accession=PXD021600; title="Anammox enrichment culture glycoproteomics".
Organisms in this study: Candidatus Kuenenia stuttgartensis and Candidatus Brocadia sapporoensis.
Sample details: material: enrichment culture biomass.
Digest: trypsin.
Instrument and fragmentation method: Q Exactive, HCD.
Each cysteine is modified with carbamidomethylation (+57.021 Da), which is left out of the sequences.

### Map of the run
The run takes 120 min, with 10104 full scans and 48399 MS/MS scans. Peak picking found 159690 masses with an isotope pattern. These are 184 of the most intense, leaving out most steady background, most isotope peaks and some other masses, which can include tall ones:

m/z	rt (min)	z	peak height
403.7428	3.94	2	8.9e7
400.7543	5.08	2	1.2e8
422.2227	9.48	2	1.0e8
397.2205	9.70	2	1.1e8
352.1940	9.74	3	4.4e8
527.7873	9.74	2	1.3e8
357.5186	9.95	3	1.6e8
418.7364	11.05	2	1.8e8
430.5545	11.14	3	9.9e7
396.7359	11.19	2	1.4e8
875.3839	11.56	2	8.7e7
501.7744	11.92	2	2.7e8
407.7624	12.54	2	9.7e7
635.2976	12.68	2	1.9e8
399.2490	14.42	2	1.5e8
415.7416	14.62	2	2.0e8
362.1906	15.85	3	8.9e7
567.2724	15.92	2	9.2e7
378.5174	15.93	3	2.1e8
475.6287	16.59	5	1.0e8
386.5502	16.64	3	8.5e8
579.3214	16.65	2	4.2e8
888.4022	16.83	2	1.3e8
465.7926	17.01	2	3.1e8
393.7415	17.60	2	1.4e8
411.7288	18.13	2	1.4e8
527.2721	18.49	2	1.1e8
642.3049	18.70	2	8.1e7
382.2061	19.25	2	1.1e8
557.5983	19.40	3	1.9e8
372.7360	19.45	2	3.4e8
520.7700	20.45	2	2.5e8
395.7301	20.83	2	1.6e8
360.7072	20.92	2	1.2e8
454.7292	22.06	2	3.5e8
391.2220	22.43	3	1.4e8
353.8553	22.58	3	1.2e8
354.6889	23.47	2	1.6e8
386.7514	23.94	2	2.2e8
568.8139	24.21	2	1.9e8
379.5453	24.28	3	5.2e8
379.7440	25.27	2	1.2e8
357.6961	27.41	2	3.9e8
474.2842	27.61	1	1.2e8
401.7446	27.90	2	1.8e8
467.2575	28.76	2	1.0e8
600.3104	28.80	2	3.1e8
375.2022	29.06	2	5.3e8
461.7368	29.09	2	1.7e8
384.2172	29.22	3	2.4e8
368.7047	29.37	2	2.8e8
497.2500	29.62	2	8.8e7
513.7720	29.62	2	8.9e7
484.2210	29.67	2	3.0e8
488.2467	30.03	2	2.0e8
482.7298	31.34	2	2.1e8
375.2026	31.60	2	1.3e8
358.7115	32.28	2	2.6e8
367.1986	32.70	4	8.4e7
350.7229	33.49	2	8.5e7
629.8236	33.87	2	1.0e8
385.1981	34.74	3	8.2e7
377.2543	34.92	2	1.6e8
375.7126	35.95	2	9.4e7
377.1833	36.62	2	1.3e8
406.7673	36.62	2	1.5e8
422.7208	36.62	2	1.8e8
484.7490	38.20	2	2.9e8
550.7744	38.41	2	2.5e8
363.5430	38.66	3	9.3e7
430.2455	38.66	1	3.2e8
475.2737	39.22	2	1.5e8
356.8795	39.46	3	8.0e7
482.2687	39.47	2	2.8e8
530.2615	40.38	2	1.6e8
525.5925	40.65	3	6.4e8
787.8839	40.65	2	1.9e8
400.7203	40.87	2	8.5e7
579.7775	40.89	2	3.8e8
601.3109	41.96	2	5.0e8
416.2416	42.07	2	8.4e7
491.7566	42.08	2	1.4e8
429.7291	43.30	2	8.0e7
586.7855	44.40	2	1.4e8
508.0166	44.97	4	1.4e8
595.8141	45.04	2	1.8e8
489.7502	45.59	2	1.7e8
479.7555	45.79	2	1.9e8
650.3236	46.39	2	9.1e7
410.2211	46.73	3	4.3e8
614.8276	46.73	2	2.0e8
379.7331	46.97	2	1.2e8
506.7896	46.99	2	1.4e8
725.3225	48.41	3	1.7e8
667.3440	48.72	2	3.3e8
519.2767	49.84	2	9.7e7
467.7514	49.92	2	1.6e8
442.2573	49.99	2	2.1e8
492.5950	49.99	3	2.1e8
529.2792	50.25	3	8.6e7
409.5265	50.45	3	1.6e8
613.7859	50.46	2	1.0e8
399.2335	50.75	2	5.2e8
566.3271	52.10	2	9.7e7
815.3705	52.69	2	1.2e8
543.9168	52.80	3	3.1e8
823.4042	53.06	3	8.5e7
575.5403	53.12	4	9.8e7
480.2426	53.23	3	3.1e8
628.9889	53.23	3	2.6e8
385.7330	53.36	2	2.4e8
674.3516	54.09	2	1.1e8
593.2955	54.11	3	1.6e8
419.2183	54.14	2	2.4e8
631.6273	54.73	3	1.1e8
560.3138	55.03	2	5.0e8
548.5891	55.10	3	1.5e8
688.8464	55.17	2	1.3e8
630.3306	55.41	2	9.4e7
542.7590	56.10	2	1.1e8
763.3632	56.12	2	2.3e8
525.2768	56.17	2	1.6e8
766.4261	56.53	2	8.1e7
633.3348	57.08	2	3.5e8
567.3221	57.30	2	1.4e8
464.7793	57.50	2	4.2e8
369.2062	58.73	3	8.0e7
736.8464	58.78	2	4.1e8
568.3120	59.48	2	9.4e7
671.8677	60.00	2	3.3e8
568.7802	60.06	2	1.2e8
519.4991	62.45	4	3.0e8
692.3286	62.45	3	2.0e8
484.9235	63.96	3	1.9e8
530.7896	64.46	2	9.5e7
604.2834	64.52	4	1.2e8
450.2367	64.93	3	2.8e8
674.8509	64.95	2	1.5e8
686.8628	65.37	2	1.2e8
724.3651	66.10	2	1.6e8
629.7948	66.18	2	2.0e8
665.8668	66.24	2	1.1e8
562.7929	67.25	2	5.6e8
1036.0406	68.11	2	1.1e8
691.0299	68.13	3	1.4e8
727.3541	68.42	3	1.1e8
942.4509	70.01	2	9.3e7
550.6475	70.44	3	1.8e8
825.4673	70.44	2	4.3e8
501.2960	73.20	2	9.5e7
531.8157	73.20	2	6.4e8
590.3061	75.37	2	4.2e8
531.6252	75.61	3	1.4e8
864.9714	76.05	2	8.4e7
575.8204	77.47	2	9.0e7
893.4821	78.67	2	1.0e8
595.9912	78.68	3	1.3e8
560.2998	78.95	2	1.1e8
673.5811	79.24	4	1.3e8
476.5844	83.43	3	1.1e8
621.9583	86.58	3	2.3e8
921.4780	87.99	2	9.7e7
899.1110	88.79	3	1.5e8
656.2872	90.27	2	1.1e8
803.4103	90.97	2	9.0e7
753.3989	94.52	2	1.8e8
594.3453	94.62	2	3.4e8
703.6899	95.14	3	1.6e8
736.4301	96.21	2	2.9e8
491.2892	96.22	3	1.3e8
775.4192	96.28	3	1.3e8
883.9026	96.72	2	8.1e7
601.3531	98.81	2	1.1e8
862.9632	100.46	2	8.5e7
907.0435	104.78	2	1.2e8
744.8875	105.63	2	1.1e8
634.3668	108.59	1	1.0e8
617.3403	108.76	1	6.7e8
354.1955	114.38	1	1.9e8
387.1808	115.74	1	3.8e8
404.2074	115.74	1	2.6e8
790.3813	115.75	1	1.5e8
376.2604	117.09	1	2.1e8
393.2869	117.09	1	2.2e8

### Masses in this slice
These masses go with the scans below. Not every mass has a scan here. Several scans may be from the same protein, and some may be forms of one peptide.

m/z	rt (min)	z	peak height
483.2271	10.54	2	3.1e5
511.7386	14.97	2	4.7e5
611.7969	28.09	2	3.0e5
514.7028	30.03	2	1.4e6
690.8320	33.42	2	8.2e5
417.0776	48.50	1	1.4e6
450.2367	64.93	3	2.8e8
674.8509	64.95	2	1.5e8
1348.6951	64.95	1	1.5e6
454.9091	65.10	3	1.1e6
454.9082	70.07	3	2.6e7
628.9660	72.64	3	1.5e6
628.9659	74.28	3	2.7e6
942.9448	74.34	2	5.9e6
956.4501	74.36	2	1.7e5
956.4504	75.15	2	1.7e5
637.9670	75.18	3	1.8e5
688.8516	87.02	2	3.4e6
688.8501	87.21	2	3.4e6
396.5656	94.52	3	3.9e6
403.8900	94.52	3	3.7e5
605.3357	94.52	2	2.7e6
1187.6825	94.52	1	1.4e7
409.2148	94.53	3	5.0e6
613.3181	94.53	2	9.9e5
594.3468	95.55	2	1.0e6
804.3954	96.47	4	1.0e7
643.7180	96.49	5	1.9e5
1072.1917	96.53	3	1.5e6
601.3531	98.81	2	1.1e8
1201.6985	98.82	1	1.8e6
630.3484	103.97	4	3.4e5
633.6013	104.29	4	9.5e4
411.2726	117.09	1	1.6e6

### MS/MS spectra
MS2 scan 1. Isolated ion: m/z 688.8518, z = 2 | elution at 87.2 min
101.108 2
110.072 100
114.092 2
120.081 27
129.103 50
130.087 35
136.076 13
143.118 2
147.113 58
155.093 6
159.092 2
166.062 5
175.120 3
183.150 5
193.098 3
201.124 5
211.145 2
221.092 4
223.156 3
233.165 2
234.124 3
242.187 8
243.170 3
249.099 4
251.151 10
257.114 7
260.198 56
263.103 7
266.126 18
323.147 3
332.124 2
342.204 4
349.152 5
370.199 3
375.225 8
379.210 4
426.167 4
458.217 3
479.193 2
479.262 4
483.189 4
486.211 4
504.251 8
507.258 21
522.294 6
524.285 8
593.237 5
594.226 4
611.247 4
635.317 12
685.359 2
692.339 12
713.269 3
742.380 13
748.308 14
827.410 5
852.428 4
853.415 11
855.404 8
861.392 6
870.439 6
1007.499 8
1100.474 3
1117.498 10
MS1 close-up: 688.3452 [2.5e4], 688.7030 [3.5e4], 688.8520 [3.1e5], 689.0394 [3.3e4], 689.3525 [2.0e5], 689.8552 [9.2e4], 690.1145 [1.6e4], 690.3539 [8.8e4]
Peaks accounted for: y1 +K = 147.11; y2 +L = 260.20; y3 +D = 375.23; y4 +F = 522.29; y5 +Y = 685.36; y6 +G = 742.38; y7 +Q = 870.44; y8 +H = 1007.50; y8^2 = 504.25; b2 +[+27.9949]-ID = 257.11; b3 +I = 370.20; b4 +H = 507.26; b5 +Q = 635.32; b6 +G = 692.34; b7 +Y = 855.40; b9 +FD = 1117.50; y1-18 = 129.10; y1-17 = 130.09; y2-18 = 242.19; y2-17 = 243.17; y7-18 = 852.43; y7-17 = 853.42; b9-17 = 1100.47; a1 = 114.09; a3 = 342.20; a4 = 479.26; a7 = 827.41; internal GY-28 = 193.10; internal GY = 221.09; internal IH-28 = 223.16; internal IH = 251.15; internal FD = 263.10; internal HQ = 266.13; internal HQG = 323.15; internal QGY = 349.15; internal IHQ = 379.21; internal YFD = 426.17; internal GYFD = 483.19; internal HQGY = 486.21; Imm-K = 101.11; Imm-H = 110.07; Imm-F = 120.08; Imm-Y = 136.08
Candidates, best first:
  [+27.9949]-IDIHQGYFDLK, 90%

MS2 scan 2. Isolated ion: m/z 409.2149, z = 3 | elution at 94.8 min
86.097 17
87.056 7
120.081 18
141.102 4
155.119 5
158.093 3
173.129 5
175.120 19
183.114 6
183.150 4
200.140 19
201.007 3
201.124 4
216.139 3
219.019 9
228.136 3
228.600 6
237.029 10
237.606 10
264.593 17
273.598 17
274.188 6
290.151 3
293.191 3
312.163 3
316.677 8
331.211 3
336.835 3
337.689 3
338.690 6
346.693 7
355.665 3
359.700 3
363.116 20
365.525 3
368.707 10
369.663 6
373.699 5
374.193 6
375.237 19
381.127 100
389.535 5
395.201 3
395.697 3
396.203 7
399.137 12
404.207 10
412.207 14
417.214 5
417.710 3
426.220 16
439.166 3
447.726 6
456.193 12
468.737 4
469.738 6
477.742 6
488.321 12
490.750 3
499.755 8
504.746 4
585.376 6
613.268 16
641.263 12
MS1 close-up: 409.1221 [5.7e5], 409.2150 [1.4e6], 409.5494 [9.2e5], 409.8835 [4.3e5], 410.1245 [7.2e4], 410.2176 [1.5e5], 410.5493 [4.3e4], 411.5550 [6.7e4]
Peaks accounted for: y1 +R = 175.12; y2 +V = 274.19; y3 +T = 375.24; y4 +L = 488.32; y5 +P = 585.38; y5^2 = 293.19; y7^2 +D[+37.9469]L = 426.22; y8^2 +F = 499.76; b2 +NL = 228.14; b5 +FD[+37.9469]L = 641.26; y1-17 = 158.09; y7-18^2 = 417.21; y7-17^2 = 417.71; y8-18^2 = 490.75; a1 = 87.06; a2 = 200.14; a5 = 613.27; Imm-L/I = 86.10; Imm-F = 120.08
Candidates, best first:
  NLFDLPLTVR + a calcium ion in place of two protons (+37.947 Da) (site open), 90%

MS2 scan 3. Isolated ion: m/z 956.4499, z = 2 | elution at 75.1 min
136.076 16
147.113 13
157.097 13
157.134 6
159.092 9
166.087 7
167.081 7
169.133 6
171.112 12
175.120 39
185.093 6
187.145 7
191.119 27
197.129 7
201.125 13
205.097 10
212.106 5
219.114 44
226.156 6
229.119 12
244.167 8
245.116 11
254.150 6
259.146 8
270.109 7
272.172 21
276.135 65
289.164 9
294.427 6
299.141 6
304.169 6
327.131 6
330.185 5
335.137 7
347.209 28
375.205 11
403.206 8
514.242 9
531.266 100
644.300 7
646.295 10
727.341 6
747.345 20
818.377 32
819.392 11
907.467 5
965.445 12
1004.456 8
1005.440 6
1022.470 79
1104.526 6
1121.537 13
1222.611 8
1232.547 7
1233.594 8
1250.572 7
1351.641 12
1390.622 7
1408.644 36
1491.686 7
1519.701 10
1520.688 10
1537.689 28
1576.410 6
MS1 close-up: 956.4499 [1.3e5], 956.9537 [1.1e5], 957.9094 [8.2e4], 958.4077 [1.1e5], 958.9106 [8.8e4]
Peaks accounted for: y1 +R = 175.12; y2 +N = 289.16; y3 +N = 403.21; y5 +GA = 531.27; y6 +D = 646.30; y7 +T = 747.35; y8 +A = 818.38; y9 +F = 965.45; y10 +G = 1022.47; y11 +V = 1121.54; y12 +T[+27.9949] = 1250.57; y13 +T = 1351.64; y14 +G = 1408.64; y15 +E = 1537.69; b2 +AF = 219.11; b3 +G = 276.14; b4 +V = 375.21; y5-17 = 514.24; y10-18 = 1004.46; y10-17 = 1005.44; y11-17 = 1104.53; y14-18 = 1390.62; y15-18 = 1519.70; y15-17 = 1520.69; b7-18 = 644.30; b16-18 = 1491.69; a2 = 191.12; a4 = 347.21; internal GV = 157.10; internal VE-28 = 201.13; internal FG = 205.10; internal VE = 229.12; internal FGV = 304.17
Candidates, best first:
  AFGVEGTT[+27.9949]VGFATDGANNR, 90%

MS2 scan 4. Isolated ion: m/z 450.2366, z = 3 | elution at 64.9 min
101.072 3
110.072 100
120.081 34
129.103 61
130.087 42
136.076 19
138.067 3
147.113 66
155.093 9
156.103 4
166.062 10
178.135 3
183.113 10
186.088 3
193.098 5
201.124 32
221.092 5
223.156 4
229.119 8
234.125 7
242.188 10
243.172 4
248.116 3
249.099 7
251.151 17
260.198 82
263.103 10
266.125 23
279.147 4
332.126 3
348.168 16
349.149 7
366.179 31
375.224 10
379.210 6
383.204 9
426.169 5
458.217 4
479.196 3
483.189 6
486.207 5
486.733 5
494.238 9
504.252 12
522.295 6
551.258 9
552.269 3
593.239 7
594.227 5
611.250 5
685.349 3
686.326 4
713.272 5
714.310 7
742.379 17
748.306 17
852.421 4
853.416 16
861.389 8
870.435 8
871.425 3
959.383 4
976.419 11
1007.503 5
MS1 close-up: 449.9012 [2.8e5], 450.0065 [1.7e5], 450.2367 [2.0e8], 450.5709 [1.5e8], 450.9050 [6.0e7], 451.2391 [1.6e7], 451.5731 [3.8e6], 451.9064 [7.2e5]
Relative to scan 1, the neutral mass is about 28.00 Da lighter. Shared peaks include scan 1's y2, y3, y4, y5, y6, y7, y8 and y8^2. Shifted by that mass: scan 1's b2 to 229.12.
Peaks accounted for: y1 +K = 147.11; y2 +L = 260.20; y3 +D = 375.22; y4 +F = 522.30; y5 +Y = 685.35; y6 +G = 742.38; y7 +Q = 870.44; y8 +H = 1007.50; y8^2 = 504.25; b2 +ID = 229.12; y1-18 = 129.10; y1-17 = 130.09; y2-18 = 242.19; y2-17 = 243.17; y7-18 = 852.42; y7-17 = 853.42; a2 = 201.12; internal QG = 186.09; internal GY-28 = 193.10; internal GY = 221.09; internal IH-28 = 223.16; internal IH = 251.15; internal FD = 263.10; internal HQ = 266.13; internal QGY = 349.15; internal DIH = 366.18; internal IHQ = 379.21; internal YFD = 426.17; internal GYFD = 483.19; internal HQGY = 486.21; internal DIHQ = 494.24; Imm-Q = 101.07; Imm-H = 110.07; Imm-F = 120.08; Imm-Y = 136.08
Candidates, best first:
  IDIHQGYFDLK, 99%

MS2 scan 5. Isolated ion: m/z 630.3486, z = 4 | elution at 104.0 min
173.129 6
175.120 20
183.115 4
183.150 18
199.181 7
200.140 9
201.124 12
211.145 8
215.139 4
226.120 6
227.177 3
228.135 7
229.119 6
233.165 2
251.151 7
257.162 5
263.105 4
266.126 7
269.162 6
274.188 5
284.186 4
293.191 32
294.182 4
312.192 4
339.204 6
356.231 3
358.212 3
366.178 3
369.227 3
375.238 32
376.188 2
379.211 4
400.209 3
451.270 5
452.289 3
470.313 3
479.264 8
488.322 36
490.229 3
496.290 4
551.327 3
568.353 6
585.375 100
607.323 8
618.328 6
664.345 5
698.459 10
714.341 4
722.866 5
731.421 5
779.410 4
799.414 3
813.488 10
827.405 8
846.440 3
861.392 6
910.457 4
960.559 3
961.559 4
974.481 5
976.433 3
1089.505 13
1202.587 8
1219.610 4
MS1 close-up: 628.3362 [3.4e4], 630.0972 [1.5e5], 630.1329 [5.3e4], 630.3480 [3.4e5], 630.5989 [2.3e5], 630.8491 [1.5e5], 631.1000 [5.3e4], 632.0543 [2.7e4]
Peaks accounted for: y1 +R = 175.12; y2 +V = 274.19; y3 +T = 375.24; y4 +L = 488.32; y5 +P = 585.38; y5^2 = 293.19; y6 +L = 698.46; y7 +D = 813.49; y8 +F = 960.56; b2 +ID = 229.12; b4 +IH = 479.26; b5 +Q = 607.32; b6 +G = 664.35; b7 +Y = 827.41; b8 +F = 974.48; b9 +D = 1089.51; b10 +L = 1202.59; b12^2 +KN = 722.87; b13^2 +L = 779.41; b15^2 +FD = 910.46; y2-17 = 257.16; y3-17 = 358.21; y4-18 = 470.31; y5-17 = 568.35; y5-18^2 = 284.19; a2 = 201.12; a4 = 451.27; a7 = 799.41; internal LP-28 = 183.15; internal NL-28 = 200.14; internal LP = 211.15; internal LT = 215.14; internal NL = 228.14; internal IH = 251.15; internal FD = 263.11; internal HQ = 266.13; internal PLT-18 = 294.18; internal PLT = 312.19; internal LKN = 356.23; internal DIH = 366.18; internal FDL = 376.19; internal IHQ = 379.21; internal NLFD = 490.23; y8 isotope = 961.56
Candidates, best first:
  IDIHQGYFDLKNLFDLPLTVR selected as M+1, 99%

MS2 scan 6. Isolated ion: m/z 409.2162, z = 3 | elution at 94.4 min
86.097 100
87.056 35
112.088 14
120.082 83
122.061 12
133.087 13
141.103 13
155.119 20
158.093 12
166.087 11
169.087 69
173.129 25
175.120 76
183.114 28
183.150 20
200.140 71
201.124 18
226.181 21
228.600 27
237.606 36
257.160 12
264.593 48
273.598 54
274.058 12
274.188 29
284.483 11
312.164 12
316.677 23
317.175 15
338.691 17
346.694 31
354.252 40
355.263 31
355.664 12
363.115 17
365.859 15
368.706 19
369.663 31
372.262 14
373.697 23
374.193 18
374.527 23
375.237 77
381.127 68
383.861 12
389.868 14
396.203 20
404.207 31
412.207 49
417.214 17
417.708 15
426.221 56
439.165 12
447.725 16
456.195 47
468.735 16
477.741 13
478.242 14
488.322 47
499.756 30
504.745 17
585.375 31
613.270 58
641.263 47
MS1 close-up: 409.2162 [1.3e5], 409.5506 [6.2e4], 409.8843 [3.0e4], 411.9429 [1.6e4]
Same precursor as scan 2 and at about the same time. Shared peaks include that scan's b5, y1, y2, y3, y4, y5, y7^2 and y8^2.
Peaks accounted for: y1 +R = 175.12; y2 +V = 274.19; y3 +T = 375.24; y4 +L = 488.32; y5 +P = 585.38; y7^2 +D[+37.9469]L = 426.22; y7^3 = 284.48; y8^2 +F = 499.76; b5 = 641.26; y1-17 = 158.09; y2-17 = 257.16; y7-18^2 = 417.21; y7-17^2 = 417.71; a1 = 87.06; a2 = 200.14; a5 = 613.27; Imm-L/I = 86.10; Imm-R-17 = 112.09; Imm-F = 120.08
Candidates, best first:
  NLFDLPLTVR and a calcium ion in place of two protons (+37.947 Da), position not fixed by the fragments, 90%

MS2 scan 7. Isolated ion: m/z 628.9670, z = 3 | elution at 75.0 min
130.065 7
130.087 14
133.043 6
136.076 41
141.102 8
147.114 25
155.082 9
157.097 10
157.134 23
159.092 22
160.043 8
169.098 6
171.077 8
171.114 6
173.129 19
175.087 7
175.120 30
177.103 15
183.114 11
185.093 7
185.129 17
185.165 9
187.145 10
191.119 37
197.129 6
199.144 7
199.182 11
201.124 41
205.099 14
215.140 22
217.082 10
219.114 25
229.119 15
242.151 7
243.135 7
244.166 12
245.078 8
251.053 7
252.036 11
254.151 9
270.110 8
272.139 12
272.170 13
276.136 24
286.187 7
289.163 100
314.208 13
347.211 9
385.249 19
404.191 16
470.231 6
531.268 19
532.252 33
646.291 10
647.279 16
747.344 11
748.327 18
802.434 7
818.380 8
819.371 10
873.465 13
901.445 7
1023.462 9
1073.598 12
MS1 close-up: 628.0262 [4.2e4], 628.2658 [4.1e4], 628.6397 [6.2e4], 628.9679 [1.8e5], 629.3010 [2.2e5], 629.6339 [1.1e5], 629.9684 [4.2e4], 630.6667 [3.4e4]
Relative to scan 3, the neutral mass is about 27.01 Da lighter. The peaks in common include that scan's b2, b3, y1 and y2.
Peaks accounted for: y1 +R = 175.12; y2 +N = 289.16; y3 +N[+0.9840] = 404.19; y5 +GA = 532.25; y6 +D = 647.28; y7 +T = 748.33; y8 +A = 819.37; y10 +GF = 1023.46; b2 +AF = 219.11; b3 +G = 276.14; y2-17 = 272.14; b10-18 = 901.45; a2 = 191.12
Candidates, best first:
  AFGVEGTTVGFATDGAN[+0.9840]NR, 98%

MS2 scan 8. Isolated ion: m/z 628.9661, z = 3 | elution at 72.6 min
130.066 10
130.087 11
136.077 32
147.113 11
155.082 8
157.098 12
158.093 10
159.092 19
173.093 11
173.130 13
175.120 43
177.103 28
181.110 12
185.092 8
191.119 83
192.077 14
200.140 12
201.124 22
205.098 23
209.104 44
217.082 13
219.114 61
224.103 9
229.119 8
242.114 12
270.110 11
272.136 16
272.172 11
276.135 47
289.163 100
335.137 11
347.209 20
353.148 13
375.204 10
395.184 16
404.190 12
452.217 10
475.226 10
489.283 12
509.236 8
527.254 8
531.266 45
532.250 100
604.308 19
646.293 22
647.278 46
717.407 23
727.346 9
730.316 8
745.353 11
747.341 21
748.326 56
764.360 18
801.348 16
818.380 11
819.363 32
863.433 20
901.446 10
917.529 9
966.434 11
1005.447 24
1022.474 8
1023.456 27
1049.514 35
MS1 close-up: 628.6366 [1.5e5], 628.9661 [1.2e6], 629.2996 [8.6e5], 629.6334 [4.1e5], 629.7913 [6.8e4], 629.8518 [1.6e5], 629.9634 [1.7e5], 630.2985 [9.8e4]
The same precursor as scan 7, but 2 min earlier. Recurring here: scan 7's y1, y2, y3, y5, y6, y7, y8 and y10.
Peaks accounted for: y1 +R = 175.12; y2 +N = 289.16; y3 +N[+0.9840] = 404.19; y4 +A = 475.23; y5 +G = 532.25; y6 +D = 647.28; y7 +T = 748.33; y8 +A = 819.36; y9 +F = 966.43; y10 +G = 1023.46; b2 +AF = 219.11; b3 +G = 276.14; b4 +V = 375.20; y1-17 = 158.09; y2-17 = 272.14; y7-18 = 730.32; y8-18 = 801.35; y10-18 = 1005.45; b8-18 = 745.35; b10-18 = 901.45; a2 = 191.12; a4 = 347.21; internal AT-18 = 155.08; internal GV = 157.10; internal AT = 173.09; internal TV-28 = 173.13; internal FG-28 = 177.10; internal TV = 201.12; internal FG = 205.10; internal TD = 217.08; internal VE = 229.12
Candidates, best first:
  AFGVEGTTVGFATDGAN[+0.9840]NR, 98%

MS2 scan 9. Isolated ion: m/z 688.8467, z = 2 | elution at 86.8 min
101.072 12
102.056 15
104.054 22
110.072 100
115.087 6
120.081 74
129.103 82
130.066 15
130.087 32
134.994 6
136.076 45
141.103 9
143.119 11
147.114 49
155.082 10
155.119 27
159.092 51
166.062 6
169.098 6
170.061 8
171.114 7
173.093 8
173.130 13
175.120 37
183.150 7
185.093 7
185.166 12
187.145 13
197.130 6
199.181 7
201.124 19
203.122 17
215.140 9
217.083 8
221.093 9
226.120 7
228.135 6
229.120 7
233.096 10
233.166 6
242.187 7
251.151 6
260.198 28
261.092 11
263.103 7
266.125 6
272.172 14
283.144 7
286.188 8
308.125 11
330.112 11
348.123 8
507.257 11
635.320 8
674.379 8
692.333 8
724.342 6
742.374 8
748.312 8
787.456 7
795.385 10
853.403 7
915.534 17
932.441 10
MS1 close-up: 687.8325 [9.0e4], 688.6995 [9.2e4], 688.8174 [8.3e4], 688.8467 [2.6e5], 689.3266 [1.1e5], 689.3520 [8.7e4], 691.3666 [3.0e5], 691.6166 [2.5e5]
Peaks accounted for: y1 +K = 147.11; y2 +L = 260.20; y6 = 742.37; b4 = 507.26; b5 +Q = 635.32; b6 +G = 692.33; y1-18 = 129.10; y1-17 = 130.09; y2-18 = 242.19; y7-17 = 853.40; a2 = 229.12; Imm-Q = 101.07; Imm-H = 110.07; Imm-F = 120.08; Imm-Y = 136.08
Candidates, best first:
  [+27.9949]-IDIHQGYFDLK, 50%

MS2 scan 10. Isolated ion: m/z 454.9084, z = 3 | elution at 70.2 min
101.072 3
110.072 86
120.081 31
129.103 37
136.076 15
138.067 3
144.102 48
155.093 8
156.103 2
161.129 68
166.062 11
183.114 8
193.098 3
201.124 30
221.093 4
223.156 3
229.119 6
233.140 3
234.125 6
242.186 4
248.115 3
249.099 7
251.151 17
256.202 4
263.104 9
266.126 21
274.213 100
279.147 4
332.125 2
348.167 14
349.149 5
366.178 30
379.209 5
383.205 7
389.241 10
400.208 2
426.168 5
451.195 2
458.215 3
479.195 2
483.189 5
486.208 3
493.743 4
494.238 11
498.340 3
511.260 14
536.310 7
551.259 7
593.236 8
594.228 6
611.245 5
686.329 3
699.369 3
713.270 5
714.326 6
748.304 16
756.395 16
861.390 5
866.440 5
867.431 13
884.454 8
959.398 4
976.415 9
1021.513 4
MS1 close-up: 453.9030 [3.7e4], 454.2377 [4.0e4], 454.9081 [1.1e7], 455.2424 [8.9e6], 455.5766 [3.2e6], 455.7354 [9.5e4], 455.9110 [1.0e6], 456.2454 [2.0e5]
Peaks accounted for: none made
Candidates, best first: unknown

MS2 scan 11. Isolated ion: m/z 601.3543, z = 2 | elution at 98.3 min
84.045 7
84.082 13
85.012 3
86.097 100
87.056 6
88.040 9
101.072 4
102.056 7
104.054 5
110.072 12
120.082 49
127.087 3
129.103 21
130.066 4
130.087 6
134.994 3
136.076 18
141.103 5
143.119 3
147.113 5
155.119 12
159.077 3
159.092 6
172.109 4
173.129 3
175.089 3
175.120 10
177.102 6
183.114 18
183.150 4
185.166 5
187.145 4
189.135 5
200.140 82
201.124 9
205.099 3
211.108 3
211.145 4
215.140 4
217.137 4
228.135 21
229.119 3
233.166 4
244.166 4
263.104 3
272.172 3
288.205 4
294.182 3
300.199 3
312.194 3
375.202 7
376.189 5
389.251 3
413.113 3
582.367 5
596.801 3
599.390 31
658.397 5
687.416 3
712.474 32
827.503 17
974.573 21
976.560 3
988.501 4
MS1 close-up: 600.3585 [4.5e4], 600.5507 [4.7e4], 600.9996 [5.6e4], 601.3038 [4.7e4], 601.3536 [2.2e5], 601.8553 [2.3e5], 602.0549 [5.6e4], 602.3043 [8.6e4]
Peaks accounted for: y1 +R[+14.0157] = 189.14; y2 +V = 288.21; y3 +T = 389.25; y5 +PL = 599.39; y5^2 = 300.20; y6 +L = 712.47; y7 +D = 827.50; y8 +F = 974.57; b2 +NL = 228.14; b3 +F = 375.20; y1-17 = 172.11; y5-17 = 582.37; b2-17 = 211.11; a1 = 87.06; a2 = 200.14; internal TV-28 = 173.13; internal TV-18 = 183.11; internal LP-28 = 183.15; internal LT-28 = 187.15; internal TV = 201.12; internal LP = 211.15; internal LT = 215.14; internal DL = 229.12; internal FD = 263.10; internal PLT-18 = 294.18; internal PLT = 312.19; internal LFD = 376.19; Imm-L/I = 86.10; Imm-D = 88.04; Imm-F = 120.08
Candidates, best first:
  NLFDLPLTVR[+14.0157], 90%

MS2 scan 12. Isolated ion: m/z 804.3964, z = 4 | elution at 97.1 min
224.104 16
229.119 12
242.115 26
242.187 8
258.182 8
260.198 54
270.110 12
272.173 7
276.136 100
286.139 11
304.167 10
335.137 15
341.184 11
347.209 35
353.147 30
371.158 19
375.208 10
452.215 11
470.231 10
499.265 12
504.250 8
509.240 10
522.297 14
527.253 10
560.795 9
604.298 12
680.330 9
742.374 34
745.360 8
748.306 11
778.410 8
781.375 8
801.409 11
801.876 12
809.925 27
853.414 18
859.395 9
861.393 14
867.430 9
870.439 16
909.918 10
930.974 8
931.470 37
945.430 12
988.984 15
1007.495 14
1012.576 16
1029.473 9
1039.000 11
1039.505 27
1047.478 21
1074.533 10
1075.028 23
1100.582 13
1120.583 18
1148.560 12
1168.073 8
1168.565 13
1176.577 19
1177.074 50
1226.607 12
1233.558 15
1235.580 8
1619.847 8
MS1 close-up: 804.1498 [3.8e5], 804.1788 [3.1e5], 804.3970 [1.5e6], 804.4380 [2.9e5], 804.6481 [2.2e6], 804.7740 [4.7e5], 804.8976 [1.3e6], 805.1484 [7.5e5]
Against scan 4, the neutral mass is about 1865.87 Da heavier. Recurring here: scan 4's y2, y4, y6, y7 and y8.
Peaks accounted for: y2 +LK = 260.20; y4 +FD = 522.30; y6 +GY = 742.37; y7 +Q = 870.44; y8 +H = 1007.50; y9 +I = 1120.58; y9^2 = 560.80; y13^2 = 809.93; y14^2 +N[+0.9840] = 867.43; y16^2 +GA = 931.47; y17^2 +D = 988.98; y18^2 +T = 1039.51; y19^2 +A = 1075.03; y20^2 +F = 1148.56; y21^2 +G = 1177.07; y22^2 +V = 1226.61; b3 +AFG = 276.14; b4 +V = 375.21; b5 +E = 504.25; y2-18 = 242.19; y7-17 = 853.41; y13-17^2 = 801.41; y21-18^2 = 1168.07; y21-17^2 = 1168.57; b8-18 = 745.36; b21-18^2 = 1039.00; a4 = 347.21; internal VE = 229.12; internal FGV = 304.17; internal N[+0.9840]NRI = 499.27
Candidates, best first:
  AFGVEGTTVGFATDGAN[+0.9840]NRIDIHQGYFDLK, 90%
  AFGVEGTTVGFATDGANN[+0.9840]RIDIHQGYFDLK, 5%

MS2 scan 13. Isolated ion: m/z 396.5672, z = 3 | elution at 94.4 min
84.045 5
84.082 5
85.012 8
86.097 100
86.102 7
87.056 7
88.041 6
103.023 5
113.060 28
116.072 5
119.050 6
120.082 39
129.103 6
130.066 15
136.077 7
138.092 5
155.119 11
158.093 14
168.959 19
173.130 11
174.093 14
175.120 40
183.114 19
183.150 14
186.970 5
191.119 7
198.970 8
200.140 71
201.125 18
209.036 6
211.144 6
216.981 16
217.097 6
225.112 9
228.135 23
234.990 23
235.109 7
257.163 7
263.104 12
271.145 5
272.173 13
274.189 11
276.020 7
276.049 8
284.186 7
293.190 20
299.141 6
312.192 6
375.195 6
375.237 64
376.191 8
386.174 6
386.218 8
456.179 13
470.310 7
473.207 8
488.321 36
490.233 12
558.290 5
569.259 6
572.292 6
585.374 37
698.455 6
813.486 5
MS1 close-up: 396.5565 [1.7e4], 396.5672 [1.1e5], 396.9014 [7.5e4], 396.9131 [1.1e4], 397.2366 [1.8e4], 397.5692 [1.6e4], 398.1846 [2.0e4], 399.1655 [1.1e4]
Against scan 11, this peptide measures about 14.01 Da lighter. The peaks in common include scan 11's b2. Shifted by that mass, divided by the ion's charge: scan 11's y1 to 175.12, y2 to 274.19, y3 to 375.24, y5 to 585.37, y5^2 to 293.19.
Peaks accounted for: y1 +R = 175.12; y2 +V = 274.19; y3 +T = 375.24; y4 +L = 488.32; y5 +P = 585.37; y5^2 = 293.19; y6 +L = 698.46; y7 +D = 813.49; b2 +NL = 228.14; b4 +FD = 490.23; y1-17 = 158.09; y2-17 = 257.16; y4-18 = 470.31; y5-18^2 = 284.19; b4-17 = 473.21; a1 = 87.06; a2 = 200.14; internal TV-28 = 173.13; internal TV-18 = 183.11; internal LP-28 = 183.15; internal TV = 201.13; internal LP = 211.14; internal FD-28 = 235.11; internal FD = 263.10; internal PLT = 312.19; internal LFD = 376.19; Imm-L/I = 86.10; Imm-D = 88.04; Imm-F = 120.08
Candidates, best first:
  NLFDLPLTVR, 99%

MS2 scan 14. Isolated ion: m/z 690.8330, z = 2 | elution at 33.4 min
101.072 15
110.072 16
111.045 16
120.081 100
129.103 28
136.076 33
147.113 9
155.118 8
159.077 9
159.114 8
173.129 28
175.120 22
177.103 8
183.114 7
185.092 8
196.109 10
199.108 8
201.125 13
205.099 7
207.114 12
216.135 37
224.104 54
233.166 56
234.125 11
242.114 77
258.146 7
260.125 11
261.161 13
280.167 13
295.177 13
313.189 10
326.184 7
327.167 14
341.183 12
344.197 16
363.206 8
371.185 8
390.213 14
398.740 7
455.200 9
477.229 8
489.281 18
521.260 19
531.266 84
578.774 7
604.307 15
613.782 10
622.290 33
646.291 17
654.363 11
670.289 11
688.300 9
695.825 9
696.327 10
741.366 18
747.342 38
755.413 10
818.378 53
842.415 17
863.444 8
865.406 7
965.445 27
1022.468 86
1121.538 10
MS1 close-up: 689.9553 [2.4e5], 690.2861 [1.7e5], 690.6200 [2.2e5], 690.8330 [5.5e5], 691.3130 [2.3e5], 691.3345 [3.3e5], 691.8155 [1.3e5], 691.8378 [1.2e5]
Against scan 3, this peptide measures about 531.23 Da lighter. The peaks in common include that scan's y1, y5, y6, y7, y8, y9, y10 and y11.
Peaks accounted for: y1 +R = 175.12; y5 = 531.27; y6 +D = 646.29; y7 +T = 747.34; y8 +A = 818.38; y9 +F = 965.45; y10 +G = 1022.47; y11 +V = 1121.54; b2 +GT = 159.08; b3 +T = 260.13; b3-18 = 242.11; b4-18 = 341.18; internal TV-28 = 173.13; internal GF-28 = 177.10; internal TV-18 = 183.11; internal TV = 201.13; internal GF = 205.10; internal TVG = 258.15; Imm-F = 120.08
Candidates, best first:
  GTTVGFATDGANNR, 99%

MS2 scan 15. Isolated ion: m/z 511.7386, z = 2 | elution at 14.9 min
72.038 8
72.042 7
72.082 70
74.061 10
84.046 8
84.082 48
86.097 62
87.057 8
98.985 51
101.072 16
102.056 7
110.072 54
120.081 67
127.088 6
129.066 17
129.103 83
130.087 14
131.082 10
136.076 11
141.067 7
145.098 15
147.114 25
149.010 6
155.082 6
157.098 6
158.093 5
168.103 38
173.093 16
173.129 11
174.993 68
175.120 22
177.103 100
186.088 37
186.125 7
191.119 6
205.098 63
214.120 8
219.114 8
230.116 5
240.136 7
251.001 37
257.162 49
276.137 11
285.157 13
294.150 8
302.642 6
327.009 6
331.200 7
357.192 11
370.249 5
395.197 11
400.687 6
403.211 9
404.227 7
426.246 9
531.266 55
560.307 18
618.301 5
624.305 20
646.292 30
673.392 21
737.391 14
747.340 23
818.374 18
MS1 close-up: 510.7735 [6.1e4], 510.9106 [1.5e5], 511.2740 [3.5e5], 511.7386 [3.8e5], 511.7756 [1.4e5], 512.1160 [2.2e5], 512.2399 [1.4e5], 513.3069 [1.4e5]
Against scan 14, this peptide measures about 358.19 Da lighter. Shared peaks include scan 14's y1, y5, y6, y7 and y8.
Peaks accounted for: y1 +R = 175.12; y3 +NN = 403.21; y5 +GA = 531.27; y6 +D = 646.29; y7 +T = 747.34; y8 +A = 818.37; b2 +GF = 205.10; b3 +A = 276.14; y1-17 = 158.09; y8-18^2 = 400.69; a2 = 177.10; Imm-T = 74.06; Imm-N = 87.06; Imm-F = 120.08
Candidates, best first:
  GFATDGANNR, 99%

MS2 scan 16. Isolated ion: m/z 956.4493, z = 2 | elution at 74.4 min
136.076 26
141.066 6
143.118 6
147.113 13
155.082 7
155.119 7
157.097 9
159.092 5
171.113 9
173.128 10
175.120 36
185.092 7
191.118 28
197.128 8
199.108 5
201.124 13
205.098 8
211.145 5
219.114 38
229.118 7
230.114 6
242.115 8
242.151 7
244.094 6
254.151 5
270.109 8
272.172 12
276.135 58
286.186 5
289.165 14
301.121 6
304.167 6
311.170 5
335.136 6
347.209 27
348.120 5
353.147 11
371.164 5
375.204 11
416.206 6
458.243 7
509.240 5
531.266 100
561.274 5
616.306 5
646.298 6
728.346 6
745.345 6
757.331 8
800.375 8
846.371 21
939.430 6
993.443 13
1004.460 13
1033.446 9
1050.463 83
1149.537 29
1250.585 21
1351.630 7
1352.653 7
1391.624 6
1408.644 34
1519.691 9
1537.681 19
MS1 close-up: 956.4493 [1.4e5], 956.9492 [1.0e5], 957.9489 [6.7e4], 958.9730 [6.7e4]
Same precursor as scan 3. A modification may sit on another residue here, which would move the fragments between the two sites. The peaks in common include that scan's y1, y2, y5, y6, y12, y13, y14 and y15.
Peaks accounted for: y1 +R = 175.12; y2 +N = 289.17; y5 +GAN = 531.27; y6 +D = 646.30; y8 +AT[+27.9949] = 846.37; y9 +F = 993.44; y10 +G = 1050.46; y11 +V = 1149.54; y12 +T = 1250.59; y13 +T = 1351.63; y14 +G = 1408.64; y15 +E = 1537.68; b2 +AF = 219.11; b3 +G = 276.14; b4 +V = 375.20; b6 +EG = 561.27; y7-18 = 757.33; y10-17 = 1033.45; y14-17 = 1391.62; y15-18 = 1519.69; b8-18 = 745.35; a2 = 191.12; a4 = 347.21; internal GV = 157.10; internal TV-28 = 173.13; internal TV = 201.12; internal FG = 205.10; internal VE = 229.12; internal DGA = 244.09; internal FGV = 304.17
Candidates, best first:
  AFGVEGTTVGFAT[+27.9949]DGANNR, 90%

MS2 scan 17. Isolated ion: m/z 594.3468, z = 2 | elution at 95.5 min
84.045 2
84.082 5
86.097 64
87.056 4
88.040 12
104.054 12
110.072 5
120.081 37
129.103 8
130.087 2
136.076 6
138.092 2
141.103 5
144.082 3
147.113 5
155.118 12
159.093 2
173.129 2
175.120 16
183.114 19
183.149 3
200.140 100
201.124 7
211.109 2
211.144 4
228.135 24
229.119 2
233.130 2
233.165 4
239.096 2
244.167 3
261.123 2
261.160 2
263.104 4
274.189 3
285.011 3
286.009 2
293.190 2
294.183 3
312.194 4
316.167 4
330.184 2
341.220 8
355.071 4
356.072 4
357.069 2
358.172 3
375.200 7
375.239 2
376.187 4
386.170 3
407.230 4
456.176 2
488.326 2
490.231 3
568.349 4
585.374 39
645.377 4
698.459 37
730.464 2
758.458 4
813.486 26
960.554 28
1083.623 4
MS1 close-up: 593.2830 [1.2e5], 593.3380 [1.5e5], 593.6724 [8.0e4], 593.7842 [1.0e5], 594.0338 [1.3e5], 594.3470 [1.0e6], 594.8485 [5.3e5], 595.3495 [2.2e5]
The same neutral mass as scan 13, in a different charge state. The peaks in common include scan 13's y1, y2, y3, y4, y5, y5^2, y6 and y7.
Peaks accounted for: y1 +R = 175.12; y2 +V = 274.19; y3 +T = 375.24; y4 +L = 488.33; y5 +P = 585.37; y5^2 = 293.19; y6 +L = 698.46; y7 +D = 813.49; y8 +F = 960.55; b2 +NL = 228.14; b3 +F = 375.20; b4 +D = 490.23; y5-17 = 568.35; y6-17^2 = 341.22; b2-17 = 211.11; a1 = 87.06; a2 = 200.14; internal TV-28 = 173.13; internal TV-18 = 183.11; internal LP-28 = 183.15; internal TV = 201.12; internal LP = 211.14; internal DL = 229.12; internal LF-28 = 233.17; internal LF = 261.16; internal FD = 263.10; internal PLT-18 = 294.18; internal PLT = 312.19; internal LFD = 376.19; Imm-L/I = 86.10; Imm-D = 88.04; Imm-F = 120.08
Candidates, best first:
  NLFDLPLTVR, 99%

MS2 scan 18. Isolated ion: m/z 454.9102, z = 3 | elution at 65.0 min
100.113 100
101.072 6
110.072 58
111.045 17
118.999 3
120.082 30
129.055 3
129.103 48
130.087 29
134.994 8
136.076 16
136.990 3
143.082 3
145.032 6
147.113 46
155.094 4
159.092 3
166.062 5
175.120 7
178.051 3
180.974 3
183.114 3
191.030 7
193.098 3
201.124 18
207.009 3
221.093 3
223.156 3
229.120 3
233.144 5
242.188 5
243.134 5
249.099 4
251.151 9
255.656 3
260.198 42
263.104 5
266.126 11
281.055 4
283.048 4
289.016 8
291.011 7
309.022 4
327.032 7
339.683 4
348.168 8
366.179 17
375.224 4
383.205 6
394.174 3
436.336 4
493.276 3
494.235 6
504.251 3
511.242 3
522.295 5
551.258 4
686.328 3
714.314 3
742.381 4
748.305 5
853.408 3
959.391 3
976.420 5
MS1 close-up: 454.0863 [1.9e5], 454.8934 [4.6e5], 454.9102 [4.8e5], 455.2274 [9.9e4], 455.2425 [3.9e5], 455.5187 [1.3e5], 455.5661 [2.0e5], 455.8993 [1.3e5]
Peaks accounted for: none made
Candidates, best first: no confident match

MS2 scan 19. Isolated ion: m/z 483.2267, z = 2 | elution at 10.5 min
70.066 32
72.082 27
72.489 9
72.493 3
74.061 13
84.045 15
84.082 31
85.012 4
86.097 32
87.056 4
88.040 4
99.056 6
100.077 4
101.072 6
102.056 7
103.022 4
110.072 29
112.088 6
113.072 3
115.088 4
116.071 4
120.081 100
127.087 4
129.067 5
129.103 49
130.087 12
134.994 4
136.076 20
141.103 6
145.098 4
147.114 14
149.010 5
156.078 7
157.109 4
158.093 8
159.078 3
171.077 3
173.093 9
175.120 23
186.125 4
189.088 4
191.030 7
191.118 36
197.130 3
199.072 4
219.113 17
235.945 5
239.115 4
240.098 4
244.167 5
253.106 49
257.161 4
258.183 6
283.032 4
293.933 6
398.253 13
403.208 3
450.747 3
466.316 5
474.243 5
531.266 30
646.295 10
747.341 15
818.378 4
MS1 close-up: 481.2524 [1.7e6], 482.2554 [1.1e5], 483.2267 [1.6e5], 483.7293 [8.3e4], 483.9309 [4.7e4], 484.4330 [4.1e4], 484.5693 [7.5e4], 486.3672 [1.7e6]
Relative to scan 15, the neutral mass is about 57.02 Da lighter. Shared peaks include scan 15's y1, y3, y5, y6, y7 and y8. Moved by the same mass: that scan's b3 to 219.11 (b2 here).
Peaks accounted for: y1 +R = 175.12; y3 +NN = 403.21; y4 +A = 474.24; y5 +G = 531.27; y6 +D = 646.30; y7 +T = 747.34; y8 +A = 818.38; b2 +FA = 219.11; y1-18 = 157.11; y1-17 = 158.09; a2 = 191.12; Imm-T = 74.06; Imm-N = 87.06; Imm-D = 88.04; Imm-R-17 = 112.09; Imm-F = 120.08
Candidates, best first:
  FATDGANNR, 99%

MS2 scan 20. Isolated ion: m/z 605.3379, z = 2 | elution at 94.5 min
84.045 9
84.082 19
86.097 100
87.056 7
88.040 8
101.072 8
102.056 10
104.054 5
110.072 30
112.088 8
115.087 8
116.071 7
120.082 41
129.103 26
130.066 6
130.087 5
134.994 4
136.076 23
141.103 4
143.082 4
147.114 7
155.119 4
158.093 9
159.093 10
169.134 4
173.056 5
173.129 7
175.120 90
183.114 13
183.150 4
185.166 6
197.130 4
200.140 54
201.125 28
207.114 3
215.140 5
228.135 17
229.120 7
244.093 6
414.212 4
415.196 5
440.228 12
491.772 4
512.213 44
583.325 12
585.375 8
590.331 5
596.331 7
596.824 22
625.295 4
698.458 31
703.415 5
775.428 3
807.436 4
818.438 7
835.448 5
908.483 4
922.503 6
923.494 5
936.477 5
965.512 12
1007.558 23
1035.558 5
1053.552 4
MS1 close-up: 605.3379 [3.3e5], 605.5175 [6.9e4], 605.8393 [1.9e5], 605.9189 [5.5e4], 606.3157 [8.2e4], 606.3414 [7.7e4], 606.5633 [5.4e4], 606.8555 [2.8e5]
Compared with scan 13, the neutral mass is about 21.98 Da heavier. Shared peaks include that scan's b2, y1, y5 and y6. Moved by the same mass: that scan's b4 to 512.21.
Peaks accounted for: y1 +R = 175.12; y5 = 585.38; y6 +L = 698.46; y8^2 +FD[+21.9819] = 491.77; b2 +NL = 228.14; b4 +FD[+21.9819] = 512.21; b5 +L = 625.30; b8 +PLT = 936.48; b9 +V = 1035.56; y1-17 = 158.09; y7-17 = 818.44; y8-17 = 965.51; a1 = 87.06; a2 = 200.14; a8 = 908.48; a9 = 1007.56; parent-18^2 = 596.33; parent-17^2 = 596.82; internal TV-28 = 173.13; internal TV-18 = 183.11; internal LT-18 = 197.13; internal TV = 201.13; internal LT = 215.14; Imm-L/I = 86.10; Imm-R-17 = 112.09; Imm-F = 120.08
Candidates, best first:
  NLFDLPLTVR, carrying a sodium ion in place of a proton (+21.982 Da) at an undetermined site, 90%

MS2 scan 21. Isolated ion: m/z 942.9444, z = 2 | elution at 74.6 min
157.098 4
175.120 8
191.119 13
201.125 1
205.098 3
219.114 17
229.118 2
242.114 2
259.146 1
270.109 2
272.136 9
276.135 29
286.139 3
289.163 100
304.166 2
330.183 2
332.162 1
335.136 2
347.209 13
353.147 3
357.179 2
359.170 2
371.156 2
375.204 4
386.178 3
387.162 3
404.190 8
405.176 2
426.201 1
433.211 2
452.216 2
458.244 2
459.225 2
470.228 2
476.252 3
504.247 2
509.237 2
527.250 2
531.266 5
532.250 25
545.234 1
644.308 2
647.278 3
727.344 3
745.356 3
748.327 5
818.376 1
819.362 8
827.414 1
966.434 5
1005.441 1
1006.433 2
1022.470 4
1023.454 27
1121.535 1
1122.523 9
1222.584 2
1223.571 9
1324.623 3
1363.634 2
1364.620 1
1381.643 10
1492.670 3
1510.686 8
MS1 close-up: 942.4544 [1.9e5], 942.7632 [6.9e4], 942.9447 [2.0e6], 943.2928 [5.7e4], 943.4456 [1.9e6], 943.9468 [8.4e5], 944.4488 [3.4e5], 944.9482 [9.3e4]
Same neutral mass as scan 8, at another charge, but 2 min later. The peaks in common include scan 8's y2, y3, y5, y6, y7, y8, y9 and y10.
Peaks accounted for: y1 +R = 175.12; y2 +N = 289.16; y3 +N[+0.9840] = 404.19; y5 +GA = 532.25; y6 +D = 647.28; y7 +T = 748.33; y8 +A = 819.36; y9 +F = 966.43; y10 +G = 1023.45; y11 +V = 1122.52; y12 +T = 1223.57; y13 +T = 1324.62; y14 +G = 1381.64; y15 +E = 1510.69; b2 +AF = 219.11; b3 +G = 276.14; b4 +V = 375.20; b5 +E = 504.25; y2-17 = 272.14; y3-18 = 386.18; y3-17 = 387.16; y10-18 = 1005.44; y10-17 = 1006.43; y14-18 = 1363.63; y14-17 = 1364.62; y15-18 = 1492.67; b7-18 = 644.31; b8-18 = 745.36; a2 = 191.12; a4 = 347.21; a5 = 476.25; internal GV = 157.10; internal TV = 201.13; internal FG = 205.10; internal VE = 229.12; internal GVE = 286.14; internal FGV = 304.17; internal FGVE = 433.21
Candidates, best first:
  AFGVEGTTVGFATDGAN[+0.9840]NR, 98%

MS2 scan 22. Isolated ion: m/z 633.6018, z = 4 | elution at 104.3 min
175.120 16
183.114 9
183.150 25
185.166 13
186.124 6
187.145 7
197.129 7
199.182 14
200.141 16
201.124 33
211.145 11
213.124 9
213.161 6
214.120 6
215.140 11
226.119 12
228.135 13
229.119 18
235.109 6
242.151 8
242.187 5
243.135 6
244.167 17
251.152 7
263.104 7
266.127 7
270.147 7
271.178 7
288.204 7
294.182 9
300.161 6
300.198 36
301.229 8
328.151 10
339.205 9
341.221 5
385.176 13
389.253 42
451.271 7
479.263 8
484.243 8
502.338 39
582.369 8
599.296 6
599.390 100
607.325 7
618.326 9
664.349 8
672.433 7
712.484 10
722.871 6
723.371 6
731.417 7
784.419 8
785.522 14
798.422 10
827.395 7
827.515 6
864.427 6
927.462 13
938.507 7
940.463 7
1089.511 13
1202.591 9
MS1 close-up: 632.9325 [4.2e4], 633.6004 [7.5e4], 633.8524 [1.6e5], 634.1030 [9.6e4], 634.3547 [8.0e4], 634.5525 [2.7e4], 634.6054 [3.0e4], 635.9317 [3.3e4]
Relative to scan 11, the neutral mass is about 1329.68 Da heavier. The peaks in common include scan 11's y2, y3, y5, y5^2, y6 and y7.
Peaks accounted for: y2 +VR[+14.0157] = 288.20; y3 +T = 389.25; y4 +L = 502.34; y5 +P = 599.39; y5^2 = 300.20; y6 +L = 712.48; y7 +D = 827.52; b2 +ID = 229.12; b4 +IH = 479.26; b5 +Q = 607.33; b6 +G = 664.35; b7 +Y = 827.40; b9 +FD = 1089.51; b10 +L = 1202.59; b12^2 +KN = 722.87; y2-17 = 271.18; y3-18^2 = 186.12; y5-17 = 582.37; a2 = 201.12; a4 = 451.27; internal LP-28 = 183.15; internal LT-28 = 187.15; internal LT-18 = 197.13; internal NL-28 = 200.14; internal LP = 211.15; internal LT = 215.14; internal NL = 228.14; internal FD-28 = 235.11; internal LK = 242.19; internal IH = 251.15; internal FD = 263.10; internal HQ = 266.13; b12^2 isotope = 723.37
Candidates, best first:
  IDIHQGYFDLKNLFDLPLTVR[+14.0157], 60%

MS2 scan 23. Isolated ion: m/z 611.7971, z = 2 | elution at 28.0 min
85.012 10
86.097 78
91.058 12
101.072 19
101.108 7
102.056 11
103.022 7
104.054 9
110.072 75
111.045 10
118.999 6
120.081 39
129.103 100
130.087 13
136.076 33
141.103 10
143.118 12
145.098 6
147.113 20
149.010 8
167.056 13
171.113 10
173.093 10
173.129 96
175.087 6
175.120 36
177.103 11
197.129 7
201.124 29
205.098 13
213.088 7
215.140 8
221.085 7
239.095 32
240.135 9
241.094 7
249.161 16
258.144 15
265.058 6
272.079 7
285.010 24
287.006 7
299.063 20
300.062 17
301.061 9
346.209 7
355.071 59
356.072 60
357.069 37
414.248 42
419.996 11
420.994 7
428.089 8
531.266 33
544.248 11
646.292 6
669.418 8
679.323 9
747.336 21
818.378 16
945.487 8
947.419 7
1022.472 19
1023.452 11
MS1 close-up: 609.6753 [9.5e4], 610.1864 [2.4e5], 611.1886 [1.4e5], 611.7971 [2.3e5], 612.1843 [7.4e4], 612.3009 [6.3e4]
Against scan 14, the neutral mass is about 158.07 Da lighter. Shared peaks include scan 14's y1, y5, y6, y7, y8 and y10.
Peaks accounted for: y1 +R = 175.12; y5 = 531.27; y6 +D = 646.29; y7 +T = 747.34; y8 +A = 818.38; y10 +GF = 1022.47; b2 +TV = 201.12; b3 +G = 258.14; b3-18 = 240.14; a2 = 173.13; Imm-F = 120.08
Candidates, best first:
  TVGFATDGANNR, 99%

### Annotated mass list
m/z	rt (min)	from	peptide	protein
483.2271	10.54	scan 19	FATDGANNR	Putative outer membrane protein (OMP) (Q1PZX1)
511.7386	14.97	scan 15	GFATDGANNR	Putative outer membrane protein (OMP) (Q1PZX1)
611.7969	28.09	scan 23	TVGFATDGANNR	Putative outer membrane protein (OMP) (Q1PZX1)
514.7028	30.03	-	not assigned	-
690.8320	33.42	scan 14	GTTVGFATDGANNR	Putative outer membrane protein (OMP) (Q1PZX1)
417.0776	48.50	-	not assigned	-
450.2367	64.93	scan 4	IDIHQGYFDLK	Putative outer membrane protein (OMP) (Q1PZX1)
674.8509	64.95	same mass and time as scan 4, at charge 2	IDIHQGYFDLK	Putative outer membrane protein (OMP) (Q1PZX1)
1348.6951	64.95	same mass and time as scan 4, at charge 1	IDIHQGYFDLK	Putative outer membrane protein (OMP) (Q1PZX1)
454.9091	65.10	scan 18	not assigned	-
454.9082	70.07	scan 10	not assigned	-
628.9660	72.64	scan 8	AFGVEGTTVGFATDGAN[+0.9840]NR	Putative outer membrane protein (OMP) (Q1PZX1)
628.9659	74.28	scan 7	AFGVEGTTVGFATDGAN[+0.9840]NR	Putative outer membrane protein (OMP) (Q1PZX1)
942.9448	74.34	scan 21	AFGVEGTTVGFATDGAN[+0.9840]NR	Putative outer membrane protein (OMP) (Q1PZX1)
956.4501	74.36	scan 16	AFGVEGTTVGFAT[+27.9949]DGANNR	Putative outer membrane protein (OMP) (Q1PZX1)
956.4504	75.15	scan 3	AFGVEGTT[+27.9949]VGFATDGANNR	Putative outer membrane protein (OMP) (Q1PZX1)
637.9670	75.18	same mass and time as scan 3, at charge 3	AFGVEGTT[+27.9949]VGFATDGANNR	Putative outer membrane protein (OMP) (Q1PZX1)
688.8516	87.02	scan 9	[+27.9949]-IDIHQGYFDLK (only a guess)	Putative outer membrane protein (OMP) (Q1PZX1), if the peptide is right
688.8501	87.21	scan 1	[+27.9949]-IDIHQGYFDLK	Putative outer membrane protein (OMP) (Q1PZX1)
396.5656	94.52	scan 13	NLFDLPLTVR	Putative outer membrane protein (OMP) (Q1PZX1)
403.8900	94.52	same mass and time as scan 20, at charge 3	NLFDLPLTVR + a sodium ion in place of a proton (+21.982 Da) (site open)	Putative outer membrane protein (OMP) (Q1PZX1)
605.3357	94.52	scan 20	NLFDLPLTVR plus a sodium ion in place of a proton (+21.982 Da), site not determined	Putative outer membrane protein (OMP) (Q1PZX1)
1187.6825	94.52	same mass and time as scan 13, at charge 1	NLFDLPLTVR	Putative outer membrane protein (OMP) (Q1PZX1)
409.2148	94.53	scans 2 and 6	NLFDLPLTVR with a calcium ion in place of two protons (+37.947 Da) (unlocalised)	Putative outer membrane protein (OMP) (Q1PZX1)
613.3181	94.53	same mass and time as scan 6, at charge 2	NLFDLPLTVR with a calcium ion in place of two protons (+37.947 Da); the site is not settled	Putative outer membrane protein (OMP) (Q1PZX1)
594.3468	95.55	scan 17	NLFDLPLTVR	Putative outer membrane protein (OMP) (Q1PZX1)
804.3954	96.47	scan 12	AFGVEGTTVGFATDGAN[+0.9840]NRIDIHQGYFDLK (site uncertain)	Putative outer membrane protein (OMP) (Q1PZX1)
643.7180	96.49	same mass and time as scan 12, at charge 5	AFGVEGTTVGFATDGAN[+0.9840]NRIDIHQGYFDLK (site uncertain)	Putative outer membrane protein (OMP) (Q1PZX1)
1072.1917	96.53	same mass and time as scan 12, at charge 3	AFGVEGTTVGFATDGAN[+0.9840]NRIDIHQGYFDLK (site uncertain)	Putative outer membrane protein (OMP) (Q1PZX1)
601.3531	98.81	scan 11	NLFDLPLTVR[+14.0157]	Putative outer membrane protein (OMP) (Q1PZX1)
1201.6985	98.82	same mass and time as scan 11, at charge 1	NLFDLPLTVR[+14.0157]	Putative outer membrane protein (OMP) (Q1PZX1)
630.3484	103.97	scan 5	IDIHQGYFDLKNLFDLPLTVR selected as M+1	Putative outer membrane protein (OMP) (Q1PZX1)
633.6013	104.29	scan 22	IDIHQGYFDLKNLFDLPLTVR[+14.0157] (uncertain)	Putative outer membrane protein (OMP) (Q1PZX1), if the peptide is right
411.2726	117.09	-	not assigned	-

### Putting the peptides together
- Scans 1, 2, 3, 4, 5, 6, 7, 8, 11, 12, 13, 14, 15, 16, 17, 19, 20, 21 and 23: 9 peptides of Putative outer membrane protein (OMP) (KSMBR1_1628, Q1PZX1, Kuenenia stuttgartiensis). These scans cover residues 197-236 of its 556 residues. Scans 9 and 22 may belong here too.